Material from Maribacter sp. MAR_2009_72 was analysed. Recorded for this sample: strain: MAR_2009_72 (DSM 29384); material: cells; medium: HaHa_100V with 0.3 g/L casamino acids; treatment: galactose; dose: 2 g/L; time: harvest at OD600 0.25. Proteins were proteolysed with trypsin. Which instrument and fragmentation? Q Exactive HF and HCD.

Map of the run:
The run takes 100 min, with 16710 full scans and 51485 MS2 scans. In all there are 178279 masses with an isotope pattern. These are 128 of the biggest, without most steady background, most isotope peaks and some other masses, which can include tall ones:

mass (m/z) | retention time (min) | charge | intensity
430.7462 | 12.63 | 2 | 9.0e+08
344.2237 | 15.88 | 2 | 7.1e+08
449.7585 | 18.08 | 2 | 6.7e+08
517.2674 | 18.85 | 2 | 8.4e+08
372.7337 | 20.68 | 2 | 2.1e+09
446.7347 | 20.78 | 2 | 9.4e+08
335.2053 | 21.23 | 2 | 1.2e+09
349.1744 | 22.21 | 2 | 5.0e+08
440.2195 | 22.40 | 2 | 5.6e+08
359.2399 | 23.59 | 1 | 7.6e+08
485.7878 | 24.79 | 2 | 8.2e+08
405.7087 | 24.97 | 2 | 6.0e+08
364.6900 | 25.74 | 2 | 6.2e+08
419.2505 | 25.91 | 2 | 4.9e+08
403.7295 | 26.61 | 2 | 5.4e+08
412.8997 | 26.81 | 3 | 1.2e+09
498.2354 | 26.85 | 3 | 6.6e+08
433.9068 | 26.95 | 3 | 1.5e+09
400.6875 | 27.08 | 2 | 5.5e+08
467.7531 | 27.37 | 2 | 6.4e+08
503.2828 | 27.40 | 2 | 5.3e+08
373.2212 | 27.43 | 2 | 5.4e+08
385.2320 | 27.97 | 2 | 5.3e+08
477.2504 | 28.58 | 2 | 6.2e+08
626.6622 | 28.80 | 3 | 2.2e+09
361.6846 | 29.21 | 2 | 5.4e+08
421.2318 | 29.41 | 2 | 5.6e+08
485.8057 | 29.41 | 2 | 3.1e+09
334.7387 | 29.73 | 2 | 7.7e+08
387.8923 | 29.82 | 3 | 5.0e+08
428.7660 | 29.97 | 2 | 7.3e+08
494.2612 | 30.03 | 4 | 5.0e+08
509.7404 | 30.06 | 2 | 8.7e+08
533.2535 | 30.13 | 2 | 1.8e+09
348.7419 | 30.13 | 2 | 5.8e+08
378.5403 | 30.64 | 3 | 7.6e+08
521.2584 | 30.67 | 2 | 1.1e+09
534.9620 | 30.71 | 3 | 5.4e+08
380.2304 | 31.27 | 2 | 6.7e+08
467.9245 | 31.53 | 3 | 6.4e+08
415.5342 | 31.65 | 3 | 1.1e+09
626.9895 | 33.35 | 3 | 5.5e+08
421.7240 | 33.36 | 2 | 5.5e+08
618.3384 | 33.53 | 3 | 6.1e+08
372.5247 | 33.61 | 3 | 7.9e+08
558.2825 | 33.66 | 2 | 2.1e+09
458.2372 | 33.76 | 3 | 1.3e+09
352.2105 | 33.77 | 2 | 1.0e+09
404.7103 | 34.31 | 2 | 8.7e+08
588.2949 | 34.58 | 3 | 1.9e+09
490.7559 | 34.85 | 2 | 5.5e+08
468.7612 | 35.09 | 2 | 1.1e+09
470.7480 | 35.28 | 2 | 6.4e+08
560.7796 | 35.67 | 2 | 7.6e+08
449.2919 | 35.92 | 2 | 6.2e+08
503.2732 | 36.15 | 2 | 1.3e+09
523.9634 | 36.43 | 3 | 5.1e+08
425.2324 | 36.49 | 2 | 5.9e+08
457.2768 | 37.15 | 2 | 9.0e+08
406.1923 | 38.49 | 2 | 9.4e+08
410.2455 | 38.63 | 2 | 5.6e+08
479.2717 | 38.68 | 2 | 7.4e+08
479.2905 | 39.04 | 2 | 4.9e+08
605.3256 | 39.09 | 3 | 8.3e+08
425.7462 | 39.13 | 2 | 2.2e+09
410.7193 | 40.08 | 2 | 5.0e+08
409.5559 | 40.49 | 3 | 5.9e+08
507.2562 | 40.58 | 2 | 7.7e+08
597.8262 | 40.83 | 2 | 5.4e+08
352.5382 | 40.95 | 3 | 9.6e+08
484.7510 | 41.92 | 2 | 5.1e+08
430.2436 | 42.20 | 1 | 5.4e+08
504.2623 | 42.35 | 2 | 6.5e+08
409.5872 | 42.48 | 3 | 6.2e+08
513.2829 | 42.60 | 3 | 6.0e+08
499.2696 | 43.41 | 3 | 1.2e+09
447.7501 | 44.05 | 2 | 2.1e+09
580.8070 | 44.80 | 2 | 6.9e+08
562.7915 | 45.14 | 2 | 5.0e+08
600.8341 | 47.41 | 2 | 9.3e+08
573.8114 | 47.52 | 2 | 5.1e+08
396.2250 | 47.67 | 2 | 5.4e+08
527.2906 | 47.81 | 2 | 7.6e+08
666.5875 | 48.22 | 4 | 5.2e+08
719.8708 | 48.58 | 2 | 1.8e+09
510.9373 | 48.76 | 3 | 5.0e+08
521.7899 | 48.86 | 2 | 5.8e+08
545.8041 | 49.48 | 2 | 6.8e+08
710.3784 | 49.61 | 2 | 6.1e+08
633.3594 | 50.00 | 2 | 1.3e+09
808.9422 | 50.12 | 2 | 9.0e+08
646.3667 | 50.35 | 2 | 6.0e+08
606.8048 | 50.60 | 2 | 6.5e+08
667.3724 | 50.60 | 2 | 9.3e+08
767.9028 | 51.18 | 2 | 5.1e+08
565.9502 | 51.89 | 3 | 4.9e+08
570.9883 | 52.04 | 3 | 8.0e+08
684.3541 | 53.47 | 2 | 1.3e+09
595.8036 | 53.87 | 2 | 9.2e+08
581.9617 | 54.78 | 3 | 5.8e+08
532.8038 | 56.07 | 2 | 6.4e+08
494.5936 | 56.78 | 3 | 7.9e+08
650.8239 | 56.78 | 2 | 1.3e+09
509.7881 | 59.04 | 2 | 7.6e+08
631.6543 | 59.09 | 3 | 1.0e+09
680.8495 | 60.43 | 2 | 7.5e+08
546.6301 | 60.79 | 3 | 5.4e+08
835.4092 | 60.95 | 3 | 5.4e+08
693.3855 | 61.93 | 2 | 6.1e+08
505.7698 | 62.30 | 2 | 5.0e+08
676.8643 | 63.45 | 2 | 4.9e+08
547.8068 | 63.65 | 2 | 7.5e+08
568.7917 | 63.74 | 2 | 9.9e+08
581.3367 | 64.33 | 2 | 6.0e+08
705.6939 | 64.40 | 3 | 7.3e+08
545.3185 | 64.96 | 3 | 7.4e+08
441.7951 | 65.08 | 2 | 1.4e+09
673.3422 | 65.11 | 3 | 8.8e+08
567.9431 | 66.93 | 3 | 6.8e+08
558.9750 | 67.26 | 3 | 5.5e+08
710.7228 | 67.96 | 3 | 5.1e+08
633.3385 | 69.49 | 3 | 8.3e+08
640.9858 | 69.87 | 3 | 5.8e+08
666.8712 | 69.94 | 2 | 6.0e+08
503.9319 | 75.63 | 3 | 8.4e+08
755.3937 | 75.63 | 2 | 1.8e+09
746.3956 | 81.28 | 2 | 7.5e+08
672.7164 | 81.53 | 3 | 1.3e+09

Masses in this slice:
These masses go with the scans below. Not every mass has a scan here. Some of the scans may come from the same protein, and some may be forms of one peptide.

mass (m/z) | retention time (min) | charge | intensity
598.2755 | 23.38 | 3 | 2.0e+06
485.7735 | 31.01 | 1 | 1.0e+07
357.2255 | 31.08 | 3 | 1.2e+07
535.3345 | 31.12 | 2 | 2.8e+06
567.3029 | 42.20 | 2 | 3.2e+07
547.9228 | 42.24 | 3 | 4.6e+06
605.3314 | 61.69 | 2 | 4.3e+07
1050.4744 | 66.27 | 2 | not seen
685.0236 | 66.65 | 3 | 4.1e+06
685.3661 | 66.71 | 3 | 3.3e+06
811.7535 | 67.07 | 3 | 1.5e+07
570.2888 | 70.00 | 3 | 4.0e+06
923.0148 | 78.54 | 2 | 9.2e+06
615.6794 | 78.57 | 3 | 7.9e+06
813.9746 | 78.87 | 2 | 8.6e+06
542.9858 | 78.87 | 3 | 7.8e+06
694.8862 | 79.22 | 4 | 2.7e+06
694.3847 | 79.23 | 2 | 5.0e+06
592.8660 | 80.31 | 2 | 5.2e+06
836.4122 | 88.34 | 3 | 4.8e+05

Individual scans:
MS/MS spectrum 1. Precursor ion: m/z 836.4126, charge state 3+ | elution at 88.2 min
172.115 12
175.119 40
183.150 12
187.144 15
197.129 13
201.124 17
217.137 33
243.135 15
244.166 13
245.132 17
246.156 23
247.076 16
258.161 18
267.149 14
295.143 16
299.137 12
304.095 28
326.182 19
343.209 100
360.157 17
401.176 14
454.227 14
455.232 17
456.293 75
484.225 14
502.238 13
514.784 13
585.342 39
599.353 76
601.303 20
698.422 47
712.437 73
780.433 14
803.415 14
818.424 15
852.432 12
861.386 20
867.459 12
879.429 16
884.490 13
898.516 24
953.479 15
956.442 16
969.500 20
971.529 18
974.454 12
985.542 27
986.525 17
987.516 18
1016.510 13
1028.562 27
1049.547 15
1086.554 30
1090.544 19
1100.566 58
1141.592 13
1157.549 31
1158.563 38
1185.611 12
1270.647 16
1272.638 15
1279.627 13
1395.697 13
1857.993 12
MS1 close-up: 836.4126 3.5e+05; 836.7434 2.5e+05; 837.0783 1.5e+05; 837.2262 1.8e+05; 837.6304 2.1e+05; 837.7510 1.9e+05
Best match: no reliable match

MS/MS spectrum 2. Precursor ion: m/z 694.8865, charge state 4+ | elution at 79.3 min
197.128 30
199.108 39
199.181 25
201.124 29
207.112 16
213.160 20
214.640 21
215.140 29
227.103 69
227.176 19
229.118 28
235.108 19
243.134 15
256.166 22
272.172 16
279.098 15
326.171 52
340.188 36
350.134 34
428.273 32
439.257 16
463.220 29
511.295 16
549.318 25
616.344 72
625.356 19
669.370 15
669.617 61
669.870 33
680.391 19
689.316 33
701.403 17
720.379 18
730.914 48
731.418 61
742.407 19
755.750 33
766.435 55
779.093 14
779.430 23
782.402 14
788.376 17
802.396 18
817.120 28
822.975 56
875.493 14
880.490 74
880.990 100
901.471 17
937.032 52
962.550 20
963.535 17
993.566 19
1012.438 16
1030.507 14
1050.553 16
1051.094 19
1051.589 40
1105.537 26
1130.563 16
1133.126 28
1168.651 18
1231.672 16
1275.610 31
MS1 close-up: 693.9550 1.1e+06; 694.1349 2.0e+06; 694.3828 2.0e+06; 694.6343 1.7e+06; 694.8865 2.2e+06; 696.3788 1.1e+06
Best match: VPELAYDIIDLATKPTTIIYDRPR picked at isotope +3
ID confidence: 0.99
Annotation: 880.990 y15^2 M+1, 880.490 y15^2, 616.344 y10^2, 669.617 y23^4 M+1, 731.418 y12^2 M+1, 822.975 y14^2, 766.435 y13^2, 326.171 b3, 937.032 y16^2, 730.914 y12^2, 1051.589 y18^2 M+1, 340.188 internal PEL, 350.134 internal AYD, 669.870 y23^4 M+2, 689.316 internal PELAYD, 428.273 y3, 197.128 b2, 463.220 internal LAYD, 779.430 y20^3 M+1, 214.640 y3^2, 993.566 y17^2, 1051.094 y18^2, 680.391 y11^2, 901.471 b8, 788.376 b7, 1231.672 y10, 511.295 y13^3, 439.257 b4, 272.172 y2, 669.370 y23^4, 779.093 y20^3

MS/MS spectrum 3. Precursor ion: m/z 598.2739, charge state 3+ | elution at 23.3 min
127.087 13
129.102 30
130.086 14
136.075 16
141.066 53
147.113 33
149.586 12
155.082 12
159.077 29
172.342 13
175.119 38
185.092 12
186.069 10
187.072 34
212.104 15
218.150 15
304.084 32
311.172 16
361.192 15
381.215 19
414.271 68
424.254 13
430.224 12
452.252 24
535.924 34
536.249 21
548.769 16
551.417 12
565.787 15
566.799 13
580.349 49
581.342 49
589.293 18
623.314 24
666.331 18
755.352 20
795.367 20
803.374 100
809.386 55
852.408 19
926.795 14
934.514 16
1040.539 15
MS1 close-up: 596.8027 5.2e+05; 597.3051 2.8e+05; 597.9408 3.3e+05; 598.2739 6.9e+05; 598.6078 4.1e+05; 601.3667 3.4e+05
Best match: ADPNRGPSGMGEYNQAK picked at isotope +1
ID confidence: 0.90
Annotation: 803.374 y15^2, 809.386 y7, 187.072 b2, 147.113 y1, 129.102 y1-H2O, 159.077 a2, 623.314 y5, 795.367 b8, 136.075 imm Y, 218.150 y2, 130.086 y1-NH3

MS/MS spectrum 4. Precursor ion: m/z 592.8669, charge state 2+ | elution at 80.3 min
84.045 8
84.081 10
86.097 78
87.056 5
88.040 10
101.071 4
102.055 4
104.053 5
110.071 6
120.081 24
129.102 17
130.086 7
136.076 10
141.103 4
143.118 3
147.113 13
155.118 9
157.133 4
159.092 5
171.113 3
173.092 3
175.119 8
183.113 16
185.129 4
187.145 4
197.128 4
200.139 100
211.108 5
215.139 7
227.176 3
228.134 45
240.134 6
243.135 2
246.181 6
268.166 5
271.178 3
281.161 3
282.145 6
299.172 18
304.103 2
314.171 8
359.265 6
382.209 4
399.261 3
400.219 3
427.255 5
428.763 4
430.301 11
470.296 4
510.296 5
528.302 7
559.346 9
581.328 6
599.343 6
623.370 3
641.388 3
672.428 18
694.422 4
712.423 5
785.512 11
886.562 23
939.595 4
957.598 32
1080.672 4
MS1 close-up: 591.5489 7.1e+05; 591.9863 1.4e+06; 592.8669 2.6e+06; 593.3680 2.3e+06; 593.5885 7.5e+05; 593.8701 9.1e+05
Best match: NLATLLEALVK
ID confidence: 0.99
Annotation: 200.139 a2, 86.097 imm L/I, 228.134 b2, 957.598 y9, 886.562 y8, 299.172 b3, 672.428 y6, 129.102 y1-H2O, 147.113 y1, 785.512 y7, 430.301 y4, 84.081 imm K-NH3, 559.346 y5, 314.171 internal LEA, 84.045 imm E-H2O, 215.139 internal TL, 130.086 y1-NH3, 246.181 y2, 359.265 y3, 282.145 b3-NH3, 427.255 internal LLEA, 87.056 a1, 211.108 b2-NH3, 939.595 y9-H2O, 187.145 internal TL-CO, 197.128 internal TL-H2O, 382.209 b4-H2O, 157.133 internal LA-CO, 102.055 imm E, 470.296 y9-H2O^2, 185.129 internal LA, 400.219 b4, 281.161 b3-H2O, 271.178 a3, 173.092 internal AT, 227.176 internal LL, 399.261 internal LATL, 243.135 internal LE

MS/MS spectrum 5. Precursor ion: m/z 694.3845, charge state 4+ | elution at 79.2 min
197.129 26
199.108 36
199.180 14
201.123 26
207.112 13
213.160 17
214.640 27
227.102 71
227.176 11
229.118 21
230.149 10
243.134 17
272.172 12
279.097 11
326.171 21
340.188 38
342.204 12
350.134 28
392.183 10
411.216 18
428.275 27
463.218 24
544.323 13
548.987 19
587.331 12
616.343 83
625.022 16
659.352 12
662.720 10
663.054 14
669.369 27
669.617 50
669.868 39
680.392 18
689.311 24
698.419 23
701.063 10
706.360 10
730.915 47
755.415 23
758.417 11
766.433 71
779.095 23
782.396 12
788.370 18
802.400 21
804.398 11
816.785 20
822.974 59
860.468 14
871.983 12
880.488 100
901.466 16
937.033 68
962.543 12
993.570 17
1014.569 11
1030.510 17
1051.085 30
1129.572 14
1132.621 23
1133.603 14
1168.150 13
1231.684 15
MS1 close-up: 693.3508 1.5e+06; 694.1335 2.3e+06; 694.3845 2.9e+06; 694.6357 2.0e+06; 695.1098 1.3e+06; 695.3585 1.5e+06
Best match: VPELAYDIIDLATKPTTIIYDRPR picked at isotope +1
ID confidence: 0.99
Annotation: 880.488 y15^2, 616.343 y10^2, 227.102 internal PE, 766.433 y13^2, 937.033 y16^2, 822.974 y14^2, 669.617 y23^4 M+1, 730.915 y12^2, 669.868 y23^4 M+2, 340.188 internal PEL, 199.108 internal PT, 1051.085 y18^2, 350.134 internal AYD, 669.369 y23^4, 428.275 y3, 214.640 y3^2, 201.123 internal DI-CO, 197.129 b2, 689.311 internal PELAYD, 463.218 internal LAYD, 755.415 y19^3, 779.095 y20^3, 1132.621 y19^2, 326.171 b3, 229.118 internal DI, 816.785 y21^3, 548.987 y14^3, 680.392 y11^2, 993.570 y17^2, 243.134 internal EL, 901.466 b8, 625.022 y16^3, 1231.684 y10, 199.180 internal II-CO, 663.054 y17^3 M+1, 1129.572 b10, 1168.150 y20^2, 272.172 y2, 342.204 internal DII, 587.331 y15^3, 871.983 y15-NH3^2, 227.176 internal II, 279.097 internal YD, 392.183 internal YDI, 706.360 y5, 230.149 internal TK, 662.720 y17^3, 701.063 y18^3

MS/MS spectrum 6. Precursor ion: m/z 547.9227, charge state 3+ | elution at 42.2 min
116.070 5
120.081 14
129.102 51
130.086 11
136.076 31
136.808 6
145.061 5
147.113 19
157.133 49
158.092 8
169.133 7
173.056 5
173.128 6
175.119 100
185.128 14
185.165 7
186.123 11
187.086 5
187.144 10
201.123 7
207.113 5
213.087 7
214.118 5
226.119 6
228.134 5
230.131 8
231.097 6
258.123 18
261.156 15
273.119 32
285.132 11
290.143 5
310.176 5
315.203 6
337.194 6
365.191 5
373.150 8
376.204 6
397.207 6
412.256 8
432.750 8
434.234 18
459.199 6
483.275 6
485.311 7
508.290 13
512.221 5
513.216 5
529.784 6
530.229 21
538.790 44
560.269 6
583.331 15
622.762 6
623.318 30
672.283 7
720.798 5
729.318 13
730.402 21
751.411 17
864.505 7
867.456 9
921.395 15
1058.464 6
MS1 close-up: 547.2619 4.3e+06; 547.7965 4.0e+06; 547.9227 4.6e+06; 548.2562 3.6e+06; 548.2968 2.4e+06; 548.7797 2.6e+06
Best match: ALNVDAHGLDEMDNK
ID confidence: 0.90
Annotation: 129.102 y1-H2O, 157.133 a2, 147.113 y1, 261.156 y2, 921.395 y8, 185.128 b2, 729.318 y13^2, 130.086 y1-NH3, 1058.464 y9, 622.762 y11^2

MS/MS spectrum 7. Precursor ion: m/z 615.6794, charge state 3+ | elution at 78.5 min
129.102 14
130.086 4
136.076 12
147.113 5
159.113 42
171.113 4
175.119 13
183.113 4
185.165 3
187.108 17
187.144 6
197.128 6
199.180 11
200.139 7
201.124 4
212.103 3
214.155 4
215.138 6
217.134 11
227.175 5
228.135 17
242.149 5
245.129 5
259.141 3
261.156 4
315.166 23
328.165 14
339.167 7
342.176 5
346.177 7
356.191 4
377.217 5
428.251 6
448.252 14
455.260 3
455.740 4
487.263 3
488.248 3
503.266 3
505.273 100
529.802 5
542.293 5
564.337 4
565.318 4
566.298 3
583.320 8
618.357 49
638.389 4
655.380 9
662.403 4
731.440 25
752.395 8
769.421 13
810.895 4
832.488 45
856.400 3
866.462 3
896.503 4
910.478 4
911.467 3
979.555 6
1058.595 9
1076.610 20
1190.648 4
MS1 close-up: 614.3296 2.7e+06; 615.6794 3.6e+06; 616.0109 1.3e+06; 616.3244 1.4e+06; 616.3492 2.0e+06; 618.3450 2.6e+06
Best match: SVQINLNPFTLIGATTR
ID confidence: 0.99
Annotation: 505.273 y5, 618.357 y6, 832.488 y8, 159.113 a2, 731.440 y7, 315.166 b3, 1076.610 y10, 228.135 internal VQ, 187.108 b2, 448.252 y4, 328.165 internal PFT-H2O, 175.119 y1, 769.421 b7, 199.180 internal LI-CO, 217.134 internal PF-CO, 655.380 b6, 1058.595 y10-H2O, 752.395 b7-NH3, 200.139 internal VQ-CO, 346.177 internal PFT, 197.128 internal TL-H2O, 215.138 internal TL, 979.555 y9, 187.144 internal TL-CO, 428.251 b4, 242.149 internal QI, 529.802 y10-H2O^2, 342.176 internal NLN, 245.129 internal PF, 542.293 b5, 377.217 y3, 227.175 internal LI, 1190.648 y11, 214.155 internal QI-CO, 171.113 internal IG, 356.191 internal QIN, 259.141 y2-NH3, 488.248 y5-NH3, 487.263 y5-H2O, 455.260 internal VQIN, 212.103 internal NP

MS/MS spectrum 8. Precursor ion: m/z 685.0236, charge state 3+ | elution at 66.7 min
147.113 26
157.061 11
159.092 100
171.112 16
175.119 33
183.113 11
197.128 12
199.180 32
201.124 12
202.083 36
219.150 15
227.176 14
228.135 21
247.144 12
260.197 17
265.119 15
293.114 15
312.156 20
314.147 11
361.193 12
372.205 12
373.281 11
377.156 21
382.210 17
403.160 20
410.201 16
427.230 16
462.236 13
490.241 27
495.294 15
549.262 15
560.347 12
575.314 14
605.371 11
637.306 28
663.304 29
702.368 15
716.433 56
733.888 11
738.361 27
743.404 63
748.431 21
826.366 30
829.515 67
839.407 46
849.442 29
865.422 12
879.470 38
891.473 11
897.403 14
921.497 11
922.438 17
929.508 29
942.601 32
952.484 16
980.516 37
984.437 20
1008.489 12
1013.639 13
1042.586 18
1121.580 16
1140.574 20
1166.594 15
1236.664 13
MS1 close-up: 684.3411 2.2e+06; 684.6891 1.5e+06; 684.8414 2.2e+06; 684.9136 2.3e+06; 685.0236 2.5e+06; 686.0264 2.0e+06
Best match: NGVN[Deamidated]SIMVGHLSVPALTADR picked at isotope +1
ID confidence: 0.65
Runners-up: N[Deamidated]GVNSIMVGHLSVPALTADR picked at isotope +1 [0.20]; anything else [0.15]
Annotation (best match): 743.404 y7, 175.119 y1, 929.508 y9, 1042.586 y10, 575.314 y5, 1236.664 y12, 462.236 y4, 372.205 y7^2, 891.473 y17^2, 733.888 y14^2

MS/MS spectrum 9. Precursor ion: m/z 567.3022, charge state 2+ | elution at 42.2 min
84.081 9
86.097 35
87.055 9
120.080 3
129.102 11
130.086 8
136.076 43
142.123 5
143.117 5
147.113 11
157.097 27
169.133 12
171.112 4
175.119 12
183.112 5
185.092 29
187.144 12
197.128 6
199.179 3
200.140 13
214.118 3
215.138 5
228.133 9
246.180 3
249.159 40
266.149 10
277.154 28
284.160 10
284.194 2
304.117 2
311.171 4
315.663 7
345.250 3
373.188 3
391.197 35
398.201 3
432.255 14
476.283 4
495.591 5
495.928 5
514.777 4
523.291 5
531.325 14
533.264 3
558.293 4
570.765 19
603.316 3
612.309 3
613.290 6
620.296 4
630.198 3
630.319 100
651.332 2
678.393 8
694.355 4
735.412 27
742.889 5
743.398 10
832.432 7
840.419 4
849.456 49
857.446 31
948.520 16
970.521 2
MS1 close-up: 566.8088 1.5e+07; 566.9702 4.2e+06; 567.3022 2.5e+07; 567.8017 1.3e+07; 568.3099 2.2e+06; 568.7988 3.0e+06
Best match: SPVDGFVGSIR
ID confidence: 0.98
Annotation: 391.197 internal FVGS, 86.097 imm L/I, 185.092 b2, 157.097 a2, 735.412 y7, 531.325 y5, 432.255 y4, 175.119 y1, 266.149 b3-H2O, 284.160 b3, 678.393 y6, 832.432 y8-H2O, 558.293 prec-H2O^2, 514.777 y10-H2O^2, 120.080 imm F

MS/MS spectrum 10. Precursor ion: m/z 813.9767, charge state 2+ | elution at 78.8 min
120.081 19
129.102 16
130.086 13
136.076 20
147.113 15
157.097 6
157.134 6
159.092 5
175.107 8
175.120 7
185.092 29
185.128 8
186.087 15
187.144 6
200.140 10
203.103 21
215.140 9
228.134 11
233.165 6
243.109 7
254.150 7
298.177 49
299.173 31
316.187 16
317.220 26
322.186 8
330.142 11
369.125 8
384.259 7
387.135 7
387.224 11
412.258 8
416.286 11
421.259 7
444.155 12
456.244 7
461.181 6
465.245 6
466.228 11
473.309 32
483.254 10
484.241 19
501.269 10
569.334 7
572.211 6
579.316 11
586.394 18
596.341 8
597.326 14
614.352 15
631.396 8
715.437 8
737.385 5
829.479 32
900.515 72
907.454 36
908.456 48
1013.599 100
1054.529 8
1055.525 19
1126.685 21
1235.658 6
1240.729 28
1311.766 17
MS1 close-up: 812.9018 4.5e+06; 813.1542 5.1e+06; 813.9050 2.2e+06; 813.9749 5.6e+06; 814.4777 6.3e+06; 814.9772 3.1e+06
Best match: TTLANILANELGVGIK
ID confidence: 0.99
Annotation: 1013.599 y10, 900.515 y9, 298.177 b3-H2O, 829.479 y8, 473.309 y5, 299.173 internal LAN, 185.092 b2-H2O, 1240.729 y12, 317.220 y3, 1126.685 y11, 203.103 b2, 484.241 b5-NH3, 586.394 y6, 1311.766 y13, 316.187 b3, 129.102 y1-H2O, 186.087 internal AN, 614.352 b6, 147.113 y1, 597.326 b6-NH3, 130.086 y1-NH3, 416.286 y4, 387.224 b4, 228.134 internal NI, 501.269 b5, 200.140 internal NI-CO, 483.254 b5-H2O, 215.140 internal TL, 185.128 internal LA, 175.107 a2, 596.341 b6-H2O, 715.437 y7, 412.258 internal LANI, 157.097 internal GV, 157.134 internal LA-CO, 187.144 internal TL-CO

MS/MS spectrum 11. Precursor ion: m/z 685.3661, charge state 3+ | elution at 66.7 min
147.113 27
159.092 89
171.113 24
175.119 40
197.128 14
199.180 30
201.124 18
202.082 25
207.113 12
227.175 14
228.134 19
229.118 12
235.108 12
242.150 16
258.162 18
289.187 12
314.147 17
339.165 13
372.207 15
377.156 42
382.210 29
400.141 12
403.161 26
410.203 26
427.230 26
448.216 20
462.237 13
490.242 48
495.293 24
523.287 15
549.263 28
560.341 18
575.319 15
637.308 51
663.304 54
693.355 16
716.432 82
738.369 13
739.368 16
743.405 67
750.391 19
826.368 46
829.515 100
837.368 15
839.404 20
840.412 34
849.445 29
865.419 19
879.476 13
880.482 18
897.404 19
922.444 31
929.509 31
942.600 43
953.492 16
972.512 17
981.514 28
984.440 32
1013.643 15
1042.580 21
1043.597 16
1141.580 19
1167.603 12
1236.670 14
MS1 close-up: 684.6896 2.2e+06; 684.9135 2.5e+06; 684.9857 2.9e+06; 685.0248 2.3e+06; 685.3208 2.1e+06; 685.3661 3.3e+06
Best match: NGVNSIMVGHLSVPALTADR picked at isotope +3
ID confidence: 0.85
Runners-up: anything else [0.15]
Annotation: 743.405 y7, 175.119 y1, 929.509 y9, 1042.580 y10, 575.319 y5, 372.207 y7^2, 1236.670 y12, 462.237 y4

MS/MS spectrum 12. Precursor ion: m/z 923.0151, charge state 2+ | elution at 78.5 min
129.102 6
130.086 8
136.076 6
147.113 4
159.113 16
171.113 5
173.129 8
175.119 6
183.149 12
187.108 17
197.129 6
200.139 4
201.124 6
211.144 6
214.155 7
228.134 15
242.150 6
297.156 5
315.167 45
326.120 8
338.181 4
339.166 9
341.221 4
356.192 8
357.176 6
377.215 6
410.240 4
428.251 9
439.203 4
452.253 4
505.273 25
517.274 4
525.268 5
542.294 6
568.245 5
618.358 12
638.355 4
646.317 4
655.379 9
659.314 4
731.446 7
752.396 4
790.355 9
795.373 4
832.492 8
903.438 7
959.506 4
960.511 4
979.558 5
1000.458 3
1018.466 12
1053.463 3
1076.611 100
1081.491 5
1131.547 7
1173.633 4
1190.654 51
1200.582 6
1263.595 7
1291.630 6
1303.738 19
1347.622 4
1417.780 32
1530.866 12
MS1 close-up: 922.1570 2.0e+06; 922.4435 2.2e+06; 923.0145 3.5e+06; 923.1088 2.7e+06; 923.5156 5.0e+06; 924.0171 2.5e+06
Same neutral mass as scan 7, at another charge and at about the same time. Shared peaks include that scan's y3, y5, y6, y7, y8, y9, y10 and y11.
Best match: SVQINLNPFTLIGATTR
ID confidence: 0.99
Annotation: 1076.611 y10, 1190.654 y11, 315.167 b3, 1417.780 y13, 505.273 y5, 1303.738 y12, 187.108 b2, 159.113 a2, 228.134 internal VQ, 618.358 y6, 1530.866 y14, 655.379 b6, 428.251 b4, 832.492 y8, 356.192 internal QIN, 731.446 y7, 214.155 internal QI-CO, 242.150 internal QI, 377.215 y3, 175.119 y1, 542.294 b5, 979.558 y9, 525.268 b5-NH3, 297.156 b3-H2O, 171.113 internal IG, 200.139 internal VQ-CO, 1173.633 y11-NH3, 752.396 b7-NH3, 410.240 b4-H2O, 638.355 b6-NH3, 341.221 internal VQI

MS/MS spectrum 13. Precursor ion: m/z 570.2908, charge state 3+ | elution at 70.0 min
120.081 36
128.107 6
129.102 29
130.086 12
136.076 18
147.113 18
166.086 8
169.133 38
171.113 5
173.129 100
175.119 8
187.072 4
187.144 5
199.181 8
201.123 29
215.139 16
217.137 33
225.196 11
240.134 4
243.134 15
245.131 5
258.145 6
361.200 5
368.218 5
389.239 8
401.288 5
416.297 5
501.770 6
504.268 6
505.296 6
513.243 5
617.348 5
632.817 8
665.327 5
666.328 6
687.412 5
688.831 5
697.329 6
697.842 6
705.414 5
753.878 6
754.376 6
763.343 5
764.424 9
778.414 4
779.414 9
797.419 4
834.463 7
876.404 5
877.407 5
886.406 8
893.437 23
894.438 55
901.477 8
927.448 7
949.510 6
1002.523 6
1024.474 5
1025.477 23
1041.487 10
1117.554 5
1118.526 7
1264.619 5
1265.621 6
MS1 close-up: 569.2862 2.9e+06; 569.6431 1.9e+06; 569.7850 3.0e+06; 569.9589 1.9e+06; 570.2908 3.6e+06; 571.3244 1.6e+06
Best match: TVIEFDTHFLDLEK picked at isotope +2
ID confidence: 0.99
Annotation: 173.129 a2, 120.081 imm F, 201.123 b2, 129.102 y1-H2O, 147.113 y1, 130.086 y1-NH3, 764.424 y6, 632.817 y10^2, 901.477 y7, 389.239 y3, 697.329 y11^2, 501.770 y8^2, 754.376 y12^2 M+1, 504.268 y4, 258.145 y2-H2O, 753.878 y12^2, 1265.621 y10 M+1, 1002.523 y8, 513.243 internal HFLD, 1264.619 y10, 688.831 y11-NH3^2, 1117.554 y9, 617.348 y5

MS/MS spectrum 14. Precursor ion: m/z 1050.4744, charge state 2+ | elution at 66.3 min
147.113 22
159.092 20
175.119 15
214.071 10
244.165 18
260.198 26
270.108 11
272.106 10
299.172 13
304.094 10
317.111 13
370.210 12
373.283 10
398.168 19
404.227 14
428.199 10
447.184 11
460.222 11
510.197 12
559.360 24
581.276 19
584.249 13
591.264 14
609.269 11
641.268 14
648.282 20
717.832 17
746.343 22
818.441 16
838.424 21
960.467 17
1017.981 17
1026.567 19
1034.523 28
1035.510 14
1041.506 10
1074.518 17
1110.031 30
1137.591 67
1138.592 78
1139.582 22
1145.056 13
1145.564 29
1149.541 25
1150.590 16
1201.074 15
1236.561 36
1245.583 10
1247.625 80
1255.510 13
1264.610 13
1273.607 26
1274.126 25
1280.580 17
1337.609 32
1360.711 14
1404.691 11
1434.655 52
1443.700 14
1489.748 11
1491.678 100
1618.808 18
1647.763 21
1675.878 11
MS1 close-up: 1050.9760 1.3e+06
Best match: YGMTGVGPGMDSEGSDWIIK
ID confidence: 0.99
Annotation: 1491.678 y14, 1434.655 y13, 1337.609 y12, 1034.523 y9, 260.198 y2, 1149.541 y10, 559.360 y4, 746.343 y14^2, 147.113 y1, 1647.763 y16, 648.282 b7-H2O, 159.092 imm W, 581.276 a6, 717.832 y13^2, 1280.580 y11, 818.441 y7, 591.264 b6-H2O, 510.197 b5, 609.269 b6, 304.094 internal GMD, 373.283 y3

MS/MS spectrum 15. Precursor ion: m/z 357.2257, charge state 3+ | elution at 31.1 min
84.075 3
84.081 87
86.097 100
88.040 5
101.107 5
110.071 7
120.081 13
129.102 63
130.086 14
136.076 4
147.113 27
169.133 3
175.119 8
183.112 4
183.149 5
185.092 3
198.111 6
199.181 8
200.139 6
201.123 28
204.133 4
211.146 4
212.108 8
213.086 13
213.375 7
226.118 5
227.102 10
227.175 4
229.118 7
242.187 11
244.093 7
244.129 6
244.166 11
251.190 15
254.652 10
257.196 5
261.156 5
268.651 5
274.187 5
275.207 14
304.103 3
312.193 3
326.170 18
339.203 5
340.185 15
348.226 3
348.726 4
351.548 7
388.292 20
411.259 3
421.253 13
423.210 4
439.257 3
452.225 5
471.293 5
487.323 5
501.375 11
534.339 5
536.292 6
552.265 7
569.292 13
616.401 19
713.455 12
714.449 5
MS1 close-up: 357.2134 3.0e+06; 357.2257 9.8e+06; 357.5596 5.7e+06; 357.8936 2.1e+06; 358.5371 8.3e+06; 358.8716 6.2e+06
Best match: KDIPDLLKK
ID confidence: 0.99
Annotation: 86.097 imm L/I, 84.081 imm K-NH3, 129.102 y1-H2O, 201.123 internal DI-CO, 147.113 y1, 388.292 y3, 616.401 y5, 326.170 internal DIP, 340.185 b3-NH3, 251.190 y4^2, 275.207 y2, 130.086 y1-NH3, 213.086 internal PD, 569.292 b5, 713.455 y6, 242.187 internal LK, 501.375 y4, 227.102 b2-NH3, 199.181 internal LL-CO, 351.548 prec-NH3^3, 552.265 b5-NH3, 229.118 internal DI, 244.129 b2, 101.107 a1, 88.040 imm D, 183.149 internal IP-CO, 339.203 b3-H2O, 226.118 b2-H2O, 257.196 y2-H2O, 227.175 internal LL, 211.146 internal IP, 185.092 internal PD-CO, 348.226 y6-H2O^2, 439.257 internal IPDL

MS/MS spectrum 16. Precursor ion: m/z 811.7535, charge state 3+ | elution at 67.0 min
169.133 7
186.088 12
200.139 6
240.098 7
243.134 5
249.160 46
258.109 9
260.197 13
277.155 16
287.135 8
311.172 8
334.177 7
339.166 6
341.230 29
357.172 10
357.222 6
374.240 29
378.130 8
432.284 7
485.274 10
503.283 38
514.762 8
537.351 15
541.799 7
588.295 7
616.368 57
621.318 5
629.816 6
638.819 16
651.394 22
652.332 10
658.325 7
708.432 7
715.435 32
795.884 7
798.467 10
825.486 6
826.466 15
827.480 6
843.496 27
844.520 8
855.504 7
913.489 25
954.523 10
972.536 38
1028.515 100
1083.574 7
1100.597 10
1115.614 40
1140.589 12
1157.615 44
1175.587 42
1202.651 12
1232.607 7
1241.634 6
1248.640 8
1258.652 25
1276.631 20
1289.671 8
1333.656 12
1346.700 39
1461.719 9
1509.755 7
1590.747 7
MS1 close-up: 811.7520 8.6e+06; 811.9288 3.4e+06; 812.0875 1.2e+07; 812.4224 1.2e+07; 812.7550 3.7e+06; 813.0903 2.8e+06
Best match: ALRPVNFDDFTGQEQVLENLK
ID confidence: 0.99
Annotation: 1028.515 b9, 616.368 y5, 1157.615 y10, 1175.587 b10, 503.283 y4, 972.536 y8, 715.435 y6, 374.240 y3, 341.230 b3, 843.496 y7, 913.489 b8, 651.394 b6, 1276.631 b11, 638.819 b11^2, 826.466 y7-NH3, 537.351 b5, 260.197 y2, 186.088 internal GQ, 1333.656 b12, 1140.589 y10-NH3, 1100.597 y9, 485.274 y4-H2O, 798.467 b7, 954.523 y8-H2O, 1461.719 b13, 258.109 internal QE, 1248.640 a11, 287.135 internal TGQ, 378.130 internal FDD, 311.172 internal PVN, 514.762 b9^2, 1083.574 y9-NH3, 588.295 b10^2, 240.098 internal QE-H2O, 541.799 y9-H2O^2, 795.884 b14^2, 1590.747 b14, 658.325 b12-H2O^2, 629.816 b11-H2O^2, 1241.634 y11-NH3, 825.486 y7-H2O, 243.134 internal LE, 621.318 y11-NH3^2
Looks chimeric with: IYGSSPYFYLTALK/2 at m/z 811.93, with 277.155 b2, 334.177 b3, 432.284 y4, 708.432 y6, 855.504 y7, 1115.614 y9, 1202.651 y10, 1289.671 y11, 1346.700 y12, 1509.755 y13

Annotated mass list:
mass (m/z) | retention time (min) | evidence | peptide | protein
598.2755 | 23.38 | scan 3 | ADPNRGPSGMGEYNQAK picked at isotope +1 | -
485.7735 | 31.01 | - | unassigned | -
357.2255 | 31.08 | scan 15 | KDIPDLLKK | -
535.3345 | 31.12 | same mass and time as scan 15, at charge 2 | KDIPDLLKK | -
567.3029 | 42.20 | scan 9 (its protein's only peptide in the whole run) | SPVDGFVGSIR | Efflux RND transporter periplasmic adaptor subunit (A0ABU7IXB3) (rests on one peptide)
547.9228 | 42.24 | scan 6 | ALNVDAHGLDEMDNK | ruvB
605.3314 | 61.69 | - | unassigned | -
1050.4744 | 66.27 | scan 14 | YGMTGVGPGMDSEGSDWIIK | -
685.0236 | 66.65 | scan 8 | NGVN[Deamidated]SIMVGHLSVPALTADR picked at isotope +1 (uncertain) | -
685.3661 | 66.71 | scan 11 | NGVNSIMVGHLSVPALTADR picked at isotope +3 | -
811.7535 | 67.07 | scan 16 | ALRPVNFDDFTGQEQVLENLK | ruvB
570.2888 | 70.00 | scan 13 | TVIEFDTHFLDLEK picked at isotope +2 | -
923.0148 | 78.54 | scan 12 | SVQINLNPFTLIGATTR | ruvB
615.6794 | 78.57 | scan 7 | SVQINLNPFTLIGATTR | ruvB
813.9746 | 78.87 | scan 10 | TTLANILANELGVGIK | ruvB
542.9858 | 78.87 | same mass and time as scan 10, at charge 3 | TTLANILANELGVGIK | ruvB
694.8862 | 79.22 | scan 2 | VPELAYDIIDLATKPTTIIYDRPR picked at isotope +3 | -
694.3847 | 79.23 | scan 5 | VPELAYDIIDLATKPTTIIYDRPR picked at isotope +1 | -
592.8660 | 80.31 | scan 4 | NLATLLEALVK | -
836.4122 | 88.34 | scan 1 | unassigned | -

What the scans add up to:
- Scans 6, 7, 10, 12 and 16: 4 peptides of Holliday junction branch migration complex subunit RuvB (ruvB, A0A1H4MTV7, Maribacter dokdonensis). These scans cover residues 22-42, 69-84, 147-163 and 253-267 of its 340 residues.